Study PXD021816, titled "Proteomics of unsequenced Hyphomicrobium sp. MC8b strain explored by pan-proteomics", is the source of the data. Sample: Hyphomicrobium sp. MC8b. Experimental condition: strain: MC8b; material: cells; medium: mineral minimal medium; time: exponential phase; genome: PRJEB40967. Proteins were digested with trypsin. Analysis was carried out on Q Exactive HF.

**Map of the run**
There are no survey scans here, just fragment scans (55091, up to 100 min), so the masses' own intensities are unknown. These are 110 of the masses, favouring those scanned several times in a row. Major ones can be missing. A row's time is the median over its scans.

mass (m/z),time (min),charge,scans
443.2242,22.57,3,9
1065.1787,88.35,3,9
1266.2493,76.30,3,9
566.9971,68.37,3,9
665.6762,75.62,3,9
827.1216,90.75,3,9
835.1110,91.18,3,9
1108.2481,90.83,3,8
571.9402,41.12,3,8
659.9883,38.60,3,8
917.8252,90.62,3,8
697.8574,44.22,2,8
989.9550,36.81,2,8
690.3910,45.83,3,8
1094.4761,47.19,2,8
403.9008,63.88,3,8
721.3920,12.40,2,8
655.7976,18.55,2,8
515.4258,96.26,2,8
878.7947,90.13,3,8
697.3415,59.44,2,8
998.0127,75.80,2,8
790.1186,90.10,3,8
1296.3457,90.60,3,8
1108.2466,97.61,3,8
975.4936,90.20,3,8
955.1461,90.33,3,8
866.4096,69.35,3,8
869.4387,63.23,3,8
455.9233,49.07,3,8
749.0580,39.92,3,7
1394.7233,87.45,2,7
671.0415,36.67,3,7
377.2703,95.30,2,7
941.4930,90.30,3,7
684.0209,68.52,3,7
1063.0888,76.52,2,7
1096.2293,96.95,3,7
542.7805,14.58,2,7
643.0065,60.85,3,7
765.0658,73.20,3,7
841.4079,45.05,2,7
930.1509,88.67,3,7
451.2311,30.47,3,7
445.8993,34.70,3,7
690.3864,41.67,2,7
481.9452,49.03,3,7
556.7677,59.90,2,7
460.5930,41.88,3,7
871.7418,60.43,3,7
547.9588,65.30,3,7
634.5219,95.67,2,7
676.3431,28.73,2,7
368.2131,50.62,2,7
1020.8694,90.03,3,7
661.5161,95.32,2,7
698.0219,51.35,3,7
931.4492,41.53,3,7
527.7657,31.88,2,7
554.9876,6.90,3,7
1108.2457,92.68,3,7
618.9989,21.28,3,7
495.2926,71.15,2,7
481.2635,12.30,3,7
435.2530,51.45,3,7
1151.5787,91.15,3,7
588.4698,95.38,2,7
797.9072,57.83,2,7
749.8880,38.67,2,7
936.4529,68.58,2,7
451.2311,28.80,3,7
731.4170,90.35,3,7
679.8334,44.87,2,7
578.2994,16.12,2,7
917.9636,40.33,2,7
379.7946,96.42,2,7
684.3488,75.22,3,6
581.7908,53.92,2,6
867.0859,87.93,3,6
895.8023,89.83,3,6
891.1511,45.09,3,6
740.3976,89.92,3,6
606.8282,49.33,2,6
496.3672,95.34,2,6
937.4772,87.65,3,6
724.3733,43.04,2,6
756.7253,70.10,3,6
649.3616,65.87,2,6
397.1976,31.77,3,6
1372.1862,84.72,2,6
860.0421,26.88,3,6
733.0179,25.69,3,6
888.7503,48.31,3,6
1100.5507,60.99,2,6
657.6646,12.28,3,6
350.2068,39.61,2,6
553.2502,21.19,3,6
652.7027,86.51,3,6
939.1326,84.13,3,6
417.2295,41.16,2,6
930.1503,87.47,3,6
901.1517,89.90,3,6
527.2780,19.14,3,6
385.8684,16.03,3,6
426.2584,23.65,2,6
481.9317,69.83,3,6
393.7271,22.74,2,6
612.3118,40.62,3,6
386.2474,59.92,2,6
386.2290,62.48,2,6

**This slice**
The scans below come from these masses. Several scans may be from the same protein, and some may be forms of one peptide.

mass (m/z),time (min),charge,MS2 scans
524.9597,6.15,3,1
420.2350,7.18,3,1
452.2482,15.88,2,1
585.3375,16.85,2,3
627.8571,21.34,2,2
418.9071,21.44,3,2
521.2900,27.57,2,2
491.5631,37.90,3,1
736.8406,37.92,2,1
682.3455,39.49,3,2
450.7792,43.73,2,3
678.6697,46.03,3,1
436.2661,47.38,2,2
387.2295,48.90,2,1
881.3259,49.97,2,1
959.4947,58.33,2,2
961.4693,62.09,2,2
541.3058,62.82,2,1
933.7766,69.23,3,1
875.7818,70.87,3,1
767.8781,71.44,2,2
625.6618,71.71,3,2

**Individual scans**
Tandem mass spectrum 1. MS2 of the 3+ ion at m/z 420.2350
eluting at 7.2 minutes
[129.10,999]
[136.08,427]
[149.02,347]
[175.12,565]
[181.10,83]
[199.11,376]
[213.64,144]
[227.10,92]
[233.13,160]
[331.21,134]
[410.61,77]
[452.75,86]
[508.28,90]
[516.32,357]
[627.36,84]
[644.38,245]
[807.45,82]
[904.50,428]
Sequence: KPEPYQGKGVR
Probability: 0.99
Labelled peaks: [(136.08, "Imm-Y"), (175.12, "y1"), (199.11, "int PE-CO"), (227.10, "int PE"), (331.21, "y3"), (452.75, "y8^2"), (516.32, "y5"), (627.36, "y6-NH3"), (644.38, "y6"), (807.45, "y7"), (904.50, "y8")]

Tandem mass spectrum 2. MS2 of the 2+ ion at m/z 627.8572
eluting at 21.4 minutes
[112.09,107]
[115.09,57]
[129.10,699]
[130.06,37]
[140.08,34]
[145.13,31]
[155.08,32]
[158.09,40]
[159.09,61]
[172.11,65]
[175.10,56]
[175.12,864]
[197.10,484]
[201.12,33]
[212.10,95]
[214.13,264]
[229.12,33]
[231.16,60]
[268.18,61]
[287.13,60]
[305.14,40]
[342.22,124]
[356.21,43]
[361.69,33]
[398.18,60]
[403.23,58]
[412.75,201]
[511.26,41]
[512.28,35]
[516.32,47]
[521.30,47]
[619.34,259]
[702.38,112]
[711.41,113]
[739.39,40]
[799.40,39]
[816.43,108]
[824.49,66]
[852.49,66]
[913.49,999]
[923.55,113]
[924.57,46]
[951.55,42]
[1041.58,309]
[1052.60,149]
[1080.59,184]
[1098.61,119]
Sequence: GRKPNWLVER
Probability: 0.99
Labelled peaks: [(112.09, "Imm-R-NH3"), (158.09, "y1-NH3"), (159.09, "Imm-W"), (175.12, "y1"), (197.10, "b2-NH3"), (212.10, "int PN"), (214.13, "b2"), (287.13, "y2-NH3"), (342.22, "b3"), (361.69, "b6-NH3^2"), (398.18, "int PNW"), (403.23, "y3"), (511.26, "int PNWL"), (512.28, "y8-H2O^2"), (516.32, "y4"), (521.30, "y8^2"), (619.34, "p-NH3^2"), (702.38, "y5"), (711.41, "a6"), (739.39, "b6"), (799.40, "y6-NH3"), (816.43, "y6"), (852.49, "b7"), (913.49, "y7"), (923.55, "a8"), (951.55, "b8"), (1041.58, "y8"), (1052.60, "a9"), (1080.59, "b9")]

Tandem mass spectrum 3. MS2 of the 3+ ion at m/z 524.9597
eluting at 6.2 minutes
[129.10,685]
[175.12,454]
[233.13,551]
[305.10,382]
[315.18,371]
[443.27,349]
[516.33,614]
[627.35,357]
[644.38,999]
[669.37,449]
Against scan 1, this peptide measures about 314.17 Da heavier. Recurring here: scan 1's y1, y5 and y6.
Sequence: ASRKPEPYQGKGVR
Probability: 0.90
Labelled peaks: [(175.12, "y1"), (315.18, "b3"), (443.27, "b4"), (516.33, "y5"), (644.38, "y6"), (669.37, "b6")]

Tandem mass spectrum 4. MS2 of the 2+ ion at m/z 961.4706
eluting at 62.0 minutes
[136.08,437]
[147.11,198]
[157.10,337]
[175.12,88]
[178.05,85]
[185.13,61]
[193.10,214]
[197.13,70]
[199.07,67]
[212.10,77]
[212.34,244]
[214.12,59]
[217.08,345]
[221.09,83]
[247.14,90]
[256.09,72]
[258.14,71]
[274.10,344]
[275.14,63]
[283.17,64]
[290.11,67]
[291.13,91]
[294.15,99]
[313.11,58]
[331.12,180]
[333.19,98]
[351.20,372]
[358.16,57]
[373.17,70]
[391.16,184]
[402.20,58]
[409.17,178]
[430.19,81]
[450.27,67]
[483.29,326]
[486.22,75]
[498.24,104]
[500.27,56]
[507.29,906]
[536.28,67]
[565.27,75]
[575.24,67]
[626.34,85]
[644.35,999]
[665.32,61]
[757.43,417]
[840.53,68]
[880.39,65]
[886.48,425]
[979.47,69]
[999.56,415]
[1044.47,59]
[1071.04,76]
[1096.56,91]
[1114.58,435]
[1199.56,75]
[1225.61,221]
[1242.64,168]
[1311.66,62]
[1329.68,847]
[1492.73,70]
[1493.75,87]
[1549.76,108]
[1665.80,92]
Sequence: GVTDGYSQDLEIHGVGFK
Probability: 0.99
Labelled peaks: [(136.08, "Imm-Y"), (147.11, "y1"), (157.10, "b2"), (193.10, "int GY-CO"), (199.07, "int TD-H2O"), (214.12, "int GVG"), (217.08, "int TD"), (221.09, "int GY"), (256.09, "int TDG-H2O"), (258.14, "b3"), (274.10, "int TDG"), (294.15, "int HGV"), (313.11, "int SQD-H2O"), (331.12, "int SQD"), (333.19, "y3-H2O"), (351.20, "y3"), (358.16, "int DLE"), (373.17, "b4"), (402.20, "a5"), (430.19, "b5"), (450.27, "y4"), (486.22, "int QDLE"), (507.29, "y5"), (575.24, "b6-H2O"), (644.35, "y6"), (757.43, "y7"), (886.48, "y8"), (999.56, "y9"), (1096.56, "y10-H2O"), (1114.58, "y10"), (1225.61, "y11-NH3"), (1242.64, "y11"), (1311.66, "y12-H2O"), (1329.68, "y12"), (1492.73, "y13"), (1549.76, "y14")]

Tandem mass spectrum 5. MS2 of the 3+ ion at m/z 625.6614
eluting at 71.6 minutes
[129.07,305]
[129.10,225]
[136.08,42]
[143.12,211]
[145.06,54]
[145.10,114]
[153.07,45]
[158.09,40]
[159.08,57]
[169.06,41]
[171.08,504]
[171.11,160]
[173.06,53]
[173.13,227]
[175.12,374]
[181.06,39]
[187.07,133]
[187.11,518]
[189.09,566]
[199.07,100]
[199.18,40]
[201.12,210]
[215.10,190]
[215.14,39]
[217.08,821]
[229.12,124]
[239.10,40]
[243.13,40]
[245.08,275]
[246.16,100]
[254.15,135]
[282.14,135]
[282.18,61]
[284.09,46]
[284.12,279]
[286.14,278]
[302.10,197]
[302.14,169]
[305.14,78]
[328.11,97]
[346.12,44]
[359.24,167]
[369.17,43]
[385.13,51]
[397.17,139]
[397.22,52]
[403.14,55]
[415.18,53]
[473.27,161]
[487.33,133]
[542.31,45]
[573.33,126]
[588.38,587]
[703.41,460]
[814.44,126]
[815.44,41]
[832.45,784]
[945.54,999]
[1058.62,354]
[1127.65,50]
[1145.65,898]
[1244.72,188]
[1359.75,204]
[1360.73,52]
Sequence: no confident match

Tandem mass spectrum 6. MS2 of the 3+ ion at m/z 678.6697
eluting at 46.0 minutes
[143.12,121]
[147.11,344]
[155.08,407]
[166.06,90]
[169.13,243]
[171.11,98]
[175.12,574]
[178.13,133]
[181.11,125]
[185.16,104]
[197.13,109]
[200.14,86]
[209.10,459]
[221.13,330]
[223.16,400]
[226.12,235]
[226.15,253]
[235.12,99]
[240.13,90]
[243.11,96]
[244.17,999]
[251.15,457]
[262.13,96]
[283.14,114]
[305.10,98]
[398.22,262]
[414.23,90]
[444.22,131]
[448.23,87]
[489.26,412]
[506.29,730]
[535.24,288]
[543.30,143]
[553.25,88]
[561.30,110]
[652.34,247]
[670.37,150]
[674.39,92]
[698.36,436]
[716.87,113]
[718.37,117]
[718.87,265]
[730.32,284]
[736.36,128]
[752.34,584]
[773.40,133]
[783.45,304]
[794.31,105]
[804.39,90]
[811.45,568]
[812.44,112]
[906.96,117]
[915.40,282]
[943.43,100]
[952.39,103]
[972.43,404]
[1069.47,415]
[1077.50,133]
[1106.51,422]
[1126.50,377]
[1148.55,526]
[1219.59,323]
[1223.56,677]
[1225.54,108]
Sequence: IGDKFLHPGPGYGGSC[Carbamidomethyl]FPK
Probability: 0.99
Labelled peaks: [(143.12, "a2"), (147.11, "y1"), (171.11, "b2"), (226.15, "y2-H2O"), (244.17, "y2"), (398.22, "int FLH"), (414.23, "b4"), (535.24, "y10^2"), (543.30, "b5-H2O"), (561.30, "b5"), (674.39, "b6"), (752.34, "y7"), (783.45, "a7"), (811.45, "b7"), (915.40, "y8"), (972.43, "y9"), (1069.47, "y10"), (1126.50, "y11"), (1223.56, "y12")]

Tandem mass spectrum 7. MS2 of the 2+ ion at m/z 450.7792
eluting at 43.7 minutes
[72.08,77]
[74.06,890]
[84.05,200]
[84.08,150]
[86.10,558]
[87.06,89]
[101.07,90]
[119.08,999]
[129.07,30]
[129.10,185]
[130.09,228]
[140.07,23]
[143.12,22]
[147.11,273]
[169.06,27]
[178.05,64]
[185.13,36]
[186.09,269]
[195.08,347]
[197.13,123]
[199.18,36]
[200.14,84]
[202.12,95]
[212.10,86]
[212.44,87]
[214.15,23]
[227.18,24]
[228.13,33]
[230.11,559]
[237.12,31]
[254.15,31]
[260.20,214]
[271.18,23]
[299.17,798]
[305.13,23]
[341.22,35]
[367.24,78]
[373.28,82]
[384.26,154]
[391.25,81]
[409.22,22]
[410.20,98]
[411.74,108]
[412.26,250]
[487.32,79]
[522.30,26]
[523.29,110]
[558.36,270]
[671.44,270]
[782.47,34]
Sequence: TQIANLIK
Probability: 0.99
Labelled peaks: [(74.06, "a1"), (84.05, "Imm-Q-NH3"), (84.08, "Imm-K-NH3"), (86.10, "Imm-L/I"), (87.06, "Imm-N"), (101.07, "Imm-Q"), (129.10, "y1-H2O"), (130.09, "y1-NH3"), (147.11, "y1"), (185.13, "int IA"), (186.09, "int AN"), (199.18, "int LI-CO"), (200.14, "int NL-CO"), (202.12, "a2"), (212.10, "b2-H2O"), (227.18, "int LI"), (228.13, "int NL"), (230.11, "b2"), (260.20, "y2"), (299.17, "int IAN"), (341.22, "int NLI"), (373.28, "y3"), (412.26, "int IANL"), (487.32, "y4"), (558.36, "y5"), (671.44, "y6"), (782.47, "y7-NH3")]

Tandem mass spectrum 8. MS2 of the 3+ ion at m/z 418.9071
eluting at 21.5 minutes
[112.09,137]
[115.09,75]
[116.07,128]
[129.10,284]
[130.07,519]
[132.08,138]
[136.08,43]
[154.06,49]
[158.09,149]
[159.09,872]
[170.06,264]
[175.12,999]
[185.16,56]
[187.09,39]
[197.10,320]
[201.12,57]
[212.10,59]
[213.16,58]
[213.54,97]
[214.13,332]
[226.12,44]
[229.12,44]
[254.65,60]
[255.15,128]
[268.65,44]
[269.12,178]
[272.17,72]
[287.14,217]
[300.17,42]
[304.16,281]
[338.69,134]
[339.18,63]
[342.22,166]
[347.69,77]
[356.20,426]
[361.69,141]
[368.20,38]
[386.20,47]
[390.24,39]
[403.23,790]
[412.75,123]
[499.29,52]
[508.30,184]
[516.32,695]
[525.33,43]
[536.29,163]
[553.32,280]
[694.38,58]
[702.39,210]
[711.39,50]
Same neutral mass as scan 2, at another charge and at about the same time. Recurring here: that scan's b2, b3, y1, y3, y4 and y5.
Sequence: GRKPNWLVER
Probability: 0.99
Labelled peaks: [(112.09, "Imm-R-NH3"), (158.09, "y1-NH3"), (159.09, "Imm-W"), (175.12, "y1"), (185.16, "int LV-CO"), (197.10, "b2-NH3"), (201.12, "int VE-CO"), (212.10, "int PN"), (213.16, "int LV"), (214.13, "b2"), (229.12, "int VE"), (268.65, "b5-NH3^2"), (272.17, "int WL-CO"), (287.14, "y2-NH3"), (300.17, "int WL"), (304.16, "y2"), (342.22, "b3"), (361.69, "b6-NH3^2"), (386.20, "y3-NH3"), (403.23, "y3"), (499.29, "y4-NH3"), (516.32, "y4"), (525.33, "a5"), (536.29, "b5-NH3"), (553.32, "b5"), (702.39, "y5")]

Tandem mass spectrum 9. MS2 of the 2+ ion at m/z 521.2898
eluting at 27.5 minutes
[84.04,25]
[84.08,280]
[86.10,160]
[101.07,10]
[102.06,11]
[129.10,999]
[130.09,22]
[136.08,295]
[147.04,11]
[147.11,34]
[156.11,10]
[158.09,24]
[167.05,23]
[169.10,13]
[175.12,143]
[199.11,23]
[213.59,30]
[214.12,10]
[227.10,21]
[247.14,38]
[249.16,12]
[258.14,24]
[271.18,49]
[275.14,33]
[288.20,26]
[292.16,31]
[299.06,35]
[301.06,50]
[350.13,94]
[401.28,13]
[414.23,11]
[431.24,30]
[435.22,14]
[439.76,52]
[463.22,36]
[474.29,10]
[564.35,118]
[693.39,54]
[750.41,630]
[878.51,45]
Sequence: YKGEYILR
Probability: 0.99
Labelled peaks: [(84.04, "Imm-E-H2O"), (84.08, "Imm-K-NH3"), (86.10, "Imm-L/I"), (102.06, "Imm-E"), (136.08, "Imm-Y"), (158.09, "y1-NH3"), (175.12, "y1"), (271.18, "y2-NH3"), (275.14, "b2-NH3"), (288.20, "y2"), (292.16, "b2"), (350.13, "int GEY"), (401.28, "y3"), (431.24, "y7-NH3^2"), (439.76, "y7^2"), (463.22, "int GEYI"), (564.35, "y4"), (693.39, "y5"), (750.41, "y6"), (878.51, "y7")]

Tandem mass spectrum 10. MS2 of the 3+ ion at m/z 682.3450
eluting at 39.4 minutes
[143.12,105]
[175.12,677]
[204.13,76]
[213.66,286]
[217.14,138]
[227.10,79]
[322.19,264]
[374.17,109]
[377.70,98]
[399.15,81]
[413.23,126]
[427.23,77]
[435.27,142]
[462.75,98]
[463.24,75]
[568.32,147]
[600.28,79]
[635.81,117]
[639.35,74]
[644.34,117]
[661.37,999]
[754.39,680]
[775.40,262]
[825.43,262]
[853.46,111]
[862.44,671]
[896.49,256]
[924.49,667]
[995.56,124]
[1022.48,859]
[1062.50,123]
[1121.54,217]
Sequence: AKRPDADVAVC[Carbamidomethyl]SNPEFLR
Probability: 0.99
Labelled peaks: [(175.12, "y1"), (227.10, "int PE"), (322.19, "y5-H2O^2"), (374.17, "int PEF"), (377.70, "b7^2"), (399.15, "int PDAD"), (427.23, "b8^2"), (435.27, "y3"), (462.75, "b9^2"), (568.32, "b5"), (635.81, "b12^2"), (639.35, "b6"), (644.34, "y5-NH3"), (661.37, "y5"), (754.39, "b7"), (775.40, "y6"), (853.46, "b8"), (862.44, "y7"), (896.49, "a9"), (924.49, "b9"), (1022.48, "y8"), (1121.54, "y9")]

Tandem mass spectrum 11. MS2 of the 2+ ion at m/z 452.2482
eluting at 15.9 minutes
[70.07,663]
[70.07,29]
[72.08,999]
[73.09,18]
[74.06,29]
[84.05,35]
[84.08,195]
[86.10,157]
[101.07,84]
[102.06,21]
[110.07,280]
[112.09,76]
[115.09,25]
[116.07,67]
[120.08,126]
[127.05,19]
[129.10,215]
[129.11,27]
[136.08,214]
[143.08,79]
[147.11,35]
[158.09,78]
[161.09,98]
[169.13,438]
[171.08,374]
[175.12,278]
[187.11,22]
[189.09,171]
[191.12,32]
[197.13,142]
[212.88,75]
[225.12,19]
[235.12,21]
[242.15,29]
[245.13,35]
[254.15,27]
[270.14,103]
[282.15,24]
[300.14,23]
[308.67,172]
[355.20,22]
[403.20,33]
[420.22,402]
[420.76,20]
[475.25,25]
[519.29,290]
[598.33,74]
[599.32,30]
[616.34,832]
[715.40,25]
Sequence: STVPVGTSR
Probability: 0.90
Labelled peaks: [(70.07, "Imm-P"), (72.08, "Imm-V"), (74.06, "Imm-T"), (112.09, "Imm-R-NH3"), (129.11, "Imm-R"), (158.09, "y1-NH3"), (161.09, "a2"), (169.13, "int VP-CO"), (171.08, "b2-H2O"), (175.12, "y1"), (189.09, "b2"), (197.13, "int VP"), (245.13, "y2-NH3"), (254.15, "int PVG"), (270.14, "b3-H2O"), (308.67, "y6^2"), (355.20, "int PVGT"), (420.22, "y4"), (519.29, "y5"), (598.33, "y6-H2O"), (616.34, "y6"), (715.40, "y7")]

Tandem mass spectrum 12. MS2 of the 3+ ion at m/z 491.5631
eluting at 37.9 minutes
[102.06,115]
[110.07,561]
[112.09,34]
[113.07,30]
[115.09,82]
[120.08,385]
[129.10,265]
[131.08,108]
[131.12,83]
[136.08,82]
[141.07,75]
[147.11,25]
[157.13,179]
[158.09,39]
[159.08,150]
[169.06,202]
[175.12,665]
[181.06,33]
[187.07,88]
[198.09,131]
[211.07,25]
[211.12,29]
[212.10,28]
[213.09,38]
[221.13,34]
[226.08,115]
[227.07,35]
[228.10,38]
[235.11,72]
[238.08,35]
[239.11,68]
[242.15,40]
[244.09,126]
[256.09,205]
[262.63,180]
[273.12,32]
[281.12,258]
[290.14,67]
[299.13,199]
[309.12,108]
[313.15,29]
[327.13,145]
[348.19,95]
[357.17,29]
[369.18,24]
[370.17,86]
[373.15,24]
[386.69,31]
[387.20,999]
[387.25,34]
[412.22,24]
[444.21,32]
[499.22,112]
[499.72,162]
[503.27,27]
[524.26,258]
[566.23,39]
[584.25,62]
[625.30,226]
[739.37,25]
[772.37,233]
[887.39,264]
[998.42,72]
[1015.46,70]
Sequence: EGSAIQDFTHPDR
Probability: 0.99
Labelled peaks: [(102.06, "a1"), (110.07, "Imm-H"), (112.09, "Imm-R-NH3"), (120.08, "Imm-F"), (158.09, "y1-NH3"), (159.08, "a2"), (169.06, "b2-H2O"), (175.12, "y1"), (187.07, "b2"), (211.12, "int TH-CO"), (213.09, "int PD"), (239.11, "int TH"), (242.15, "int IQ"), (244.09, "int QD"), (256.09, "b3-H2O"), (262.63, "y4^2"), (273.12, "y2-NH3"), (290.14, "y2"), (313.15, "y5^2"), (327.13, "b4-H2O"), (357.17, "int IQD"), (369.18, "y3-H2O"), (370.17, "y3-NH3"), (386.69, "y6^2"), (387.20, "y3"), (444.21, "y7^2"), (499.22, "y8-H2O^2"), (524.26, "y4"), (625.30, "y5"), (772.37, "y6"), (887.39, "y7"), (998.42, "y8-NH3"), (1015.46, "y8")]

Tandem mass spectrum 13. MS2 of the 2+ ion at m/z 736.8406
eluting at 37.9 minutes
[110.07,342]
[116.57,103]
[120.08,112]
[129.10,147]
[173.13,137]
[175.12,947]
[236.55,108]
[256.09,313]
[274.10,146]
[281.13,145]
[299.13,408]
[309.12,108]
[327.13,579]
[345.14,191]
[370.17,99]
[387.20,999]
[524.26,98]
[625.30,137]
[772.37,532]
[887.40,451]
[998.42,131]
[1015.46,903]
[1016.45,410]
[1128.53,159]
The same neutral mass as scan 12, in a different charge state and at about the same time. The peaks in common include that scan's y1, y3, y4, y5, y6, y7 and y8.
Sequence: EGSAIQDFTHPDR
Probability: 0.99
Labelled peaks: [(110.07, "Imm-H"), (120.08, "Imm-F"), (175.12, "y1"), (256.09, "b3-H2O"), (274.10, "b3"), (327.13, "b4-H2O"), (345.14, "b4"), (370.17, "y3-NH3"), (387.20, "y3"), (524.26, "y4"), (625.30, "y5"), (772.37, "y6"), (887.40, "y7"), (1015.46, "y8"), (1128.53, "y9")]

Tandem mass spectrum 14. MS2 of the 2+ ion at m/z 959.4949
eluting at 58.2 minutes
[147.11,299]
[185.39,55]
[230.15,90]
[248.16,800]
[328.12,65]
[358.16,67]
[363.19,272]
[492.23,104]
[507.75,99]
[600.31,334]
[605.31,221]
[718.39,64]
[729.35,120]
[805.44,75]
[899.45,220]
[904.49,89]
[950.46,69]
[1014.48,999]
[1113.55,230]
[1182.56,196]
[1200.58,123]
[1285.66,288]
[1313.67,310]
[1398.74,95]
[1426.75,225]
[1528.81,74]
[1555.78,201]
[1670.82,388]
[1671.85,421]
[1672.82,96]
Sequence: VQRSD[Methyl]EGIDVSLLEDTK
Probability: 0.55
Could also be: VQR[Methyl]SDEGIDVSLLEDTK, 0.30
Localization is not certain.
Labelled peaks, taking the likeliest candidate: [(147.11, "y1"), (230.15, "y2-H2O"), (248.16, "y2"), (358.16, "int LED"), (363.19, "y3"), (492.23, "y4"), (507.75, "b9^2"), (600.31, "b5"), (605.31, "y5"), (729.35, "b6"), (805.44, "y7"), (899.45, "b8"), (904.49, "y8"), (1014.48, "b9"), (1113.55, "b10"), (1182.56, "b11-H2O"), (1200.58, "b11"), (1285.66, "a12"), (1313.67, "b12"), (1426.75, "b13"), (1555.78, "b14"), (1670.82, "b15"), (1672.82, "y15-H2O")]

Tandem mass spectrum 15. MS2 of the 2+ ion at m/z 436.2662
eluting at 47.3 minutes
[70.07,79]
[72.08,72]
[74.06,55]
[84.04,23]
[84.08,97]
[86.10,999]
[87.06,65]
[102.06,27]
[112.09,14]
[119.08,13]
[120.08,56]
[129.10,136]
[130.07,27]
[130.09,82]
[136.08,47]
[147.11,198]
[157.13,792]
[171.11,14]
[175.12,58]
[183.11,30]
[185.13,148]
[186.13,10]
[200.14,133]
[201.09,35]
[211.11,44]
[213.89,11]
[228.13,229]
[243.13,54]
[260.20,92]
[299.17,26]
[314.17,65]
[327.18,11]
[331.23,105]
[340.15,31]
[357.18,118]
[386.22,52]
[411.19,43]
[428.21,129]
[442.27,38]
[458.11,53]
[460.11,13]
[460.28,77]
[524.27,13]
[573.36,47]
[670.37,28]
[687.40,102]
Sequence: ALNLEALK
Probability: 0.50
Could also be: ALNLEAIK, 0.50
The I/L forms fit the peaks equally well.
Labelled peaks, taking the likeliest candidate: [(84.04, "Imm-E-H2O"), (84.08, "Imm-K-NH3"), (86.10, "Imm-L/I"), (87.06, "Imm-N"), (102.06, "Imm-E"), (129.10, "y1-H2O"), (130.09, "y1-NH3"), (147.11, "y1"), (157.13, "a2"), (185.13, "b2"), (200.14, "int LN-CO"), (201.09, "int EA"), (228.13, "int LN"), (243.13, "int LE"), (260.20, "y2"), (299.17, "b3"), (314.17, "int LEA"), (331.23, "y3"), (357.18, "int NLE"), (428.21, "int NLEA"), (442.27, "y4-H2O"), (460.28, "y4"), (524.27, "b5-NH3"), (573.36, "y5"), (670.37, "y6-NH3"), (687.40, "y6")]

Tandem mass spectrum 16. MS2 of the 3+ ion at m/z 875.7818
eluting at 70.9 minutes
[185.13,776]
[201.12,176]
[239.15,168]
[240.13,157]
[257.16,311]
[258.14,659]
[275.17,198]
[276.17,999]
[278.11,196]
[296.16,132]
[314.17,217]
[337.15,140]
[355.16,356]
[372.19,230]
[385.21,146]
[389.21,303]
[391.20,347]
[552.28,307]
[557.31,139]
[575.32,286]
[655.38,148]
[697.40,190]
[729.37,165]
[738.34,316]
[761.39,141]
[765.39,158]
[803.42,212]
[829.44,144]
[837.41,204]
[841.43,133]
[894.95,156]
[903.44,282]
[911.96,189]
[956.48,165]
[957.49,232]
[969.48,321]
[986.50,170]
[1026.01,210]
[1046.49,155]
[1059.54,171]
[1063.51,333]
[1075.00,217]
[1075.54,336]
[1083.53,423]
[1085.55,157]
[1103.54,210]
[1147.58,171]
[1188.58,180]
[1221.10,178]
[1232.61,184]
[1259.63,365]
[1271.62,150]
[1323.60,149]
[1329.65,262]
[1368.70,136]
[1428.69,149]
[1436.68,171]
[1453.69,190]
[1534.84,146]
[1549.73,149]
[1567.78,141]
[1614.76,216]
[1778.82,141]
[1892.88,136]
Sequence: AIFKDIDQQLSRFPEVGEYNQK
Probability: 0.99
Labelled peaks: [(185.13, "b2"), (201.12, "int LS"), (257.16, "y2-H2O"), (258.14, "y2-NH3"), (275.17, "y2"), (276.17, "int FK"), (278.11, "int YN"), (372.19, "y3-NH3"), (389.21, "y3"), (391.20, "int FKD"), (552.28, "y4"), (557.31, "b5-H2O"), (575.32, "b5"), (738.34, "y6"), (765.39, "y19^3"), (803.42, "b7"), (837.41, "y7"), (903.44, "y15-NH3^2"), (911.96, "y15^2"), (969.48, "y16^2"), (1026.01, "y17^2"), (1046.49, "y9-NH3"), (1059.54, "b9"), (1063.51, "y9"), (1075.00, "y18-NH3^2"), (1083.53, "y18^2"), (1147.58, "y19^2"), (1221.10, "y20^2"), (1436.68, "y12-NH3"), (1453.69, "y12")]

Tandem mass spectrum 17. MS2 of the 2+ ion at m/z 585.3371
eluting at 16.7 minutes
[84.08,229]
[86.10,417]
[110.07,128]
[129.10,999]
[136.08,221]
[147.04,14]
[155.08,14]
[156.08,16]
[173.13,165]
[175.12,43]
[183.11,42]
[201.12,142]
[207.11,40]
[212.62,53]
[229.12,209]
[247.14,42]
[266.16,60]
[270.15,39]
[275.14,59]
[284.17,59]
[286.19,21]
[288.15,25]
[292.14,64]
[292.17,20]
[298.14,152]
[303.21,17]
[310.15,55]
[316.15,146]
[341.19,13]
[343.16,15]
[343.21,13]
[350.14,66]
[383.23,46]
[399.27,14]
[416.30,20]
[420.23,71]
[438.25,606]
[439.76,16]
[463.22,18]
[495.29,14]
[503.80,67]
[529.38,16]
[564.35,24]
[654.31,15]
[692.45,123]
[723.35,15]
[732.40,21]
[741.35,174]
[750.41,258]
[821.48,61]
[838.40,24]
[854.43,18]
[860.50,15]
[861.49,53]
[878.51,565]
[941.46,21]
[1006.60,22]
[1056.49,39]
Relative to scan 9, this peptide measures about 128.09 Da heavier. The peaks in common include that scan's b2. Shifted by that mass: that scan's y1 to 303.21 (y2 here), y2 to 416.30 (y3 here), y3 to 529.38 (y4 here), y4 to 692.45 (y5 here), y5 to 821.48 (y6 here).
Sequence: YKGEYILRK
Probability: 0.99
Labelled peaks: [(84.08, "Imm-K-NH3"), (86.10, "Imm-L/I"), (129.10, "y1-H2O"), (136.08, "Imm-Y"), (275.14, "b2-NH3"), (286.19, "y2-NH3"), (292.17, "b2"), (303.21, "y2"), (350.14, "int GEY"), (399.27, "y3-NH3"), (416.30, "y3"), (439.76, "y7^2"), (463.22, "int GEYI"), (495.29, "y8-NH3^2"), (503.80, "y8^2"), (529.38, "y4"), (692.45, "y5"), (821.48, "y6"), (860.50, "y7-H2O"), (861.49, "y7-NH3"), (878.51, "y7"), (1006.60, "y8")]

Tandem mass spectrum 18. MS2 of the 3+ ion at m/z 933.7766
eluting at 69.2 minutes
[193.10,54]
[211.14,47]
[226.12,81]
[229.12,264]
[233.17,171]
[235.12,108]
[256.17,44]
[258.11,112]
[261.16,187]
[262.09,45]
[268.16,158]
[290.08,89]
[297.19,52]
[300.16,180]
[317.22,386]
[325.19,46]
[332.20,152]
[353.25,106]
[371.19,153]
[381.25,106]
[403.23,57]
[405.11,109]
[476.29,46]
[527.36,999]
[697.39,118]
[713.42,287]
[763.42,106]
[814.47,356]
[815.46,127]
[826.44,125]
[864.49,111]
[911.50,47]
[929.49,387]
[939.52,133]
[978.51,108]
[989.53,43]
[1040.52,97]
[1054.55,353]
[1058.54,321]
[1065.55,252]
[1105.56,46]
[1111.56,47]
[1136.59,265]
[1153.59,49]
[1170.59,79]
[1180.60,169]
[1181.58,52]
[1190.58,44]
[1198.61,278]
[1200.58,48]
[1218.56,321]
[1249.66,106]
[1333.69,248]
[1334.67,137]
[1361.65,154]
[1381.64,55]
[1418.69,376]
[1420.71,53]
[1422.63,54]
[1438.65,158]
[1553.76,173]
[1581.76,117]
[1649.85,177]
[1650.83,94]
Sequence: IDAAVGRIEDGTYGYC[Carbamidomethyl]EDTGEPIGLK
Probability: 0.99
Labelled peaks: [(211.14, "int PI"), (229.12, "b2"), (258.11, "int DAA"), (262.09, "int C[Carbamidomethyl]E-CO"), (268.16, "int PIG"), (290.08, "int C[Carbamidomethyl]E"), (300.16, "b3"), (317.22, "y3"), (371.19, "b4"), (381.25, "int PIGL"), (527.36, "y5"), (713.42, "y7"), (814.47, "y8"), (929.49, "y9"), (1058.54, "y10"), (1180.60, "b12-H2O"), (1181.58, "b12-NH3"), (1198.61, "b12"), (1218.56, "y11"), (1418.69, "b14"), (1438.65, "y13"), (1553.76, "a15"), (1581.76, "b15")]

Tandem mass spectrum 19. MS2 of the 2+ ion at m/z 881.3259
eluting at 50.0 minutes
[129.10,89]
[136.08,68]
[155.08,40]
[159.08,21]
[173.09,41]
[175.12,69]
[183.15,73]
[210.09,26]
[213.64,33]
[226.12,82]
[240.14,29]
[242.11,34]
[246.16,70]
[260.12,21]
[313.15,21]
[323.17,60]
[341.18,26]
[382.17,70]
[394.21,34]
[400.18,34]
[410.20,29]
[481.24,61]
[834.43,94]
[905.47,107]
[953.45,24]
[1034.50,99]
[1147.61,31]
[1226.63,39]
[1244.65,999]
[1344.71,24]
Sequence: unidentified

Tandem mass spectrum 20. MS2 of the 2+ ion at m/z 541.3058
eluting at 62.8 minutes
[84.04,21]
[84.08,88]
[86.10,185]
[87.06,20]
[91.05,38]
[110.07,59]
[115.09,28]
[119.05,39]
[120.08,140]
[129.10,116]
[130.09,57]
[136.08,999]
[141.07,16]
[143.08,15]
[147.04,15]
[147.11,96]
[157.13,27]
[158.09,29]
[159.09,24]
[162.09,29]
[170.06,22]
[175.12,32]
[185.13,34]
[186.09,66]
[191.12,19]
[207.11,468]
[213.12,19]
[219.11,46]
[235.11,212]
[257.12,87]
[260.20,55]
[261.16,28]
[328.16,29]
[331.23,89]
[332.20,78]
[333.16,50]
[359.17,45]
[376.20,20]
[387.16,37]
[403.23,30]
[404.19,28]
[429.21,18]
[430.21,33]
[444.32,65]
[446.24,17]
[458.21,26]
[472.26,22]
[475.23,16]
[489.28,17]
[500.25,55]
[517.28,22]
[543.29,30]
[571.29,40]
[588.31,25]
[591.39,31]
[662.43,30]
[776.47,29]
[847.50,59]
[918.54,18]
Sequence: YAANAFLALK
Probability: 0.99
Labelled peaks: [(84.08, "Imm-K-NH3"), (86.10, "Imm-L/I"), (87.06, "Imm-N"), (115.09, "int AA-CO"), (120.08, "Imm-F"), (129.10, "y1-H2O"), (130.09, "y1-NH3"), (136.08, "Imm-Y"), (143.08, "int AA"), (147.11, "y1"), (157.13, "int LA-CO"), (158.09, "int AN-CO"), (185.13, "int LA"), (186.09, "int AN"), (191.12, "int AF-CO"), (207.11, "a2"), (219.11, "int AF"), (235.11, "b2"), (257.12, "int AAN"), (260.20, "y2"), (261.16, "int FL"), (328.16, "int AANA"), (331.23, "y3"), (332.20, "int AFL"), (333.16, "int NAF"), (403.23, "int AFLA"), (404.19, "int ANAF"), (444.32, "y4"), (446.24, "int NAFL"), (591.39, "y5"), (662.43, "y6"), (776.47, "y7"), (847.50, "y8"), (918.54, "y9")]

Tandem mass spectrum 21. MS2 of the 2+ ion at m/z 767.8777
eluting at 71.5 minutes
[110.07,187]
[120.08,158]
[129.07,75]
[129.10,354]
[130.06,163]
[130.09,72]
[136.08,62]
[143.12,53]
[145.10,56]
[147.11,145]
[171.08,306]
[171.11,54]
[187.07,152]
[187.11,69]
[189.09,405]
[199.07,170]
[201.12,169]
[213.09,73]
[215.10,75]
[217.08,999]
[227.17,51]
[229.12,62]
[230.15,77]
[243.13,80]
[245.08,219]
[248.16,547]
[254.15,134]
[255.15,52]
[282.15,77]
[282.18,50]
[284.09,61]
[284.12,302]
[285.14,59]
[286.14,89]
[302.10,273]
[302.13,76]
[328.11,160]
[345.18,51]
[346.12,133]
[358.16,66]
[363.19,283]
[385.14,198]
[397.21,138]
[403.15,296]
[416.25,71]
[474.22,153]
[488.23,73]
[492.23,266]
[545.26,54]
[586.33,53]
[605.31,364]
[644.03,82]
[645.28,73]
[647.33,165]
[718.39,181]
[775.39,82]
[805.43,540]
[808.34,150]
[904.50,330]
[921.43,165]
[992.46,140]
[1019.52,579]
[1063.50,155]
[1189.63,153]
Sequence: unknown

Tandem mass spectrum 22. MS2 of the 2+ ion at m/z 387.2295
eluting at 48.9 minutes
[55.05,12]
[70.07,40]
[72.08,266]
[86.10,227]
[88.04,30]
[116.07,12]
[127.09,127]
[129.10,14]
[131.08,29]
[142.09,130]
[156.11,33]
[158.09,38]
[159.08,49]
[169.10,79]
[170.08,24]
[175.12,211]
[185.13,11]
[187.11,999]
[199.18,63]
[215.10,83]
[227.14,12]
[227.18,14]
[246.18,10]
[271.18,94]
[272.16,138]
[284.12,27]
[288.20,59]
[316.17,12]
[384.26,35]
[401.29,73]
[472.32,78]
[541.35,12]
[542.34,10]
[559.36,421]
Sequence: DVSALIR
Probability: 0.90
Labelled peaks: [(72.08, "Imm-V"), (86.10, "Imm-L/I"), (88.04, "a1"), (131.08, "int SA-CO"), (158.09, "y1-NH3"), (159.08, "int SA"), (175.12, "y1"), (185.13, "int AL"), (187.11, "a2"), (199.18, "int LI-CO"), (215.10, "b2"), (227.18, "int LI"), (271.18, "y2-NH3"), (272.16, "int SAL"), (284.12, "b3-H2O"), (288.20, "y2"), (384.26, "y3-NH3"), (401.29, "y3"), (472.32, "y4"), (541.35, "y5-H2O"), (542.34, "y5-NH3"), (559.36, "y5")]

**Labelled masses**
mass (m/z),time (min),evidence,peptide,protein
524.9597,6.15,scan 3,ASRKPEPYQGKGVR,rplF
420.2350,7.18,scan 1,KPEPYQGKGVR,rplF
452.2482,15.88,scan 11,STVPVGTSR,UDP-glucose 6-dehydrogenase (A0A1I7NR37)
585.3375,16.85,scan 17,YKGEYILRK,rplF
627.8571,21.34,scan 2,GRKPNWLVER,DNA-binding protein H-NS (A0A1I7MYD3)
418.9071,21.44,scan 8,GRKPNWLVER,DNA-binding protein H-NS (A0A1I7MYD3)
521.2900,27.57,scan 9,YKGEYILR,rplF
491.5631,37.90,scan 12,EGSAIQDFTHPDR,UDP-glucose 6-dehydrogenase (A0A1I7NR37)
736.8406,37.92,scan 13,EGSAIQDFTHPDR,UDP-glucose 6-dehydrogenase (A0A1I7NR37)
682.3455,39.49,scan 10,AKRPDADVAVC[Carbamidomethyl]SNPEFLR,a variant or close relative of UDP-glucose 6-dehydrogenase (A0A1I7NR37)
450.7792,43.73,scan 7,TQIANLIK,rplF
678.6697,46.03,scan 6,IGDKFLHPGPGYGGSC[Carbamidomethyl]FPK,UDP-glucose 6-dehydrogenase (A0A1I7NR37)
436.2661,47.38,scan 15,ALNLEALK (I or L uncertain),UDP-glucose 6-dehydrogenase (A0A1I7NR37)
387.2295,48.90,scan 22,DVSALIR,UDP-glucose 6-dehydrogenase (A0A1I7NR37)
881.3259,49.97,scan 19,unlabelled,-
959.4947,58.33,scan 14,VQRSD[Methyl]EGIDVSLLEDTK (site uncertain),rplF
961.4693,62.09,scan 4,GVTDGYSQDLEIHGVGFK,rplF
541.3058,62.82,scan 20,YAANAFLALK,UDP-glucose 6-dehydrogenase (A0A1I7NR37)
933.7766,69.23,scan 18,IDAAVGRIEDGTYGYC[Carbamidomethyl]EDTGEPIGLK,-
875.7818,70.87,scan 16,AIFKDIDQQLSRFPEVGEYNQK,-
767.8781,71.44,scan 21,unlabelled,-
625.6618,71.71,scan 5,unlabelled,-

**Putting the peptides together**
- Scans 1, 3, 4, 7, 9, 14 and 17: 7 peptides of Large ribosomal subunit protein uL6 (rplF, A0A1I7NCS5, Hyphomicrobium facile). These scans cover residues 43-59, 70-95 and 153-175 of its 180 residues.
- Scans 6, 10, 11, 12, 13, 15, 20 and 22: 7 peptides of UDP-glucose 6-dehydrogenase (SAMN04488557_3021, A0A1I7NR37, Hyphomicrobium facile) or of its close relatives.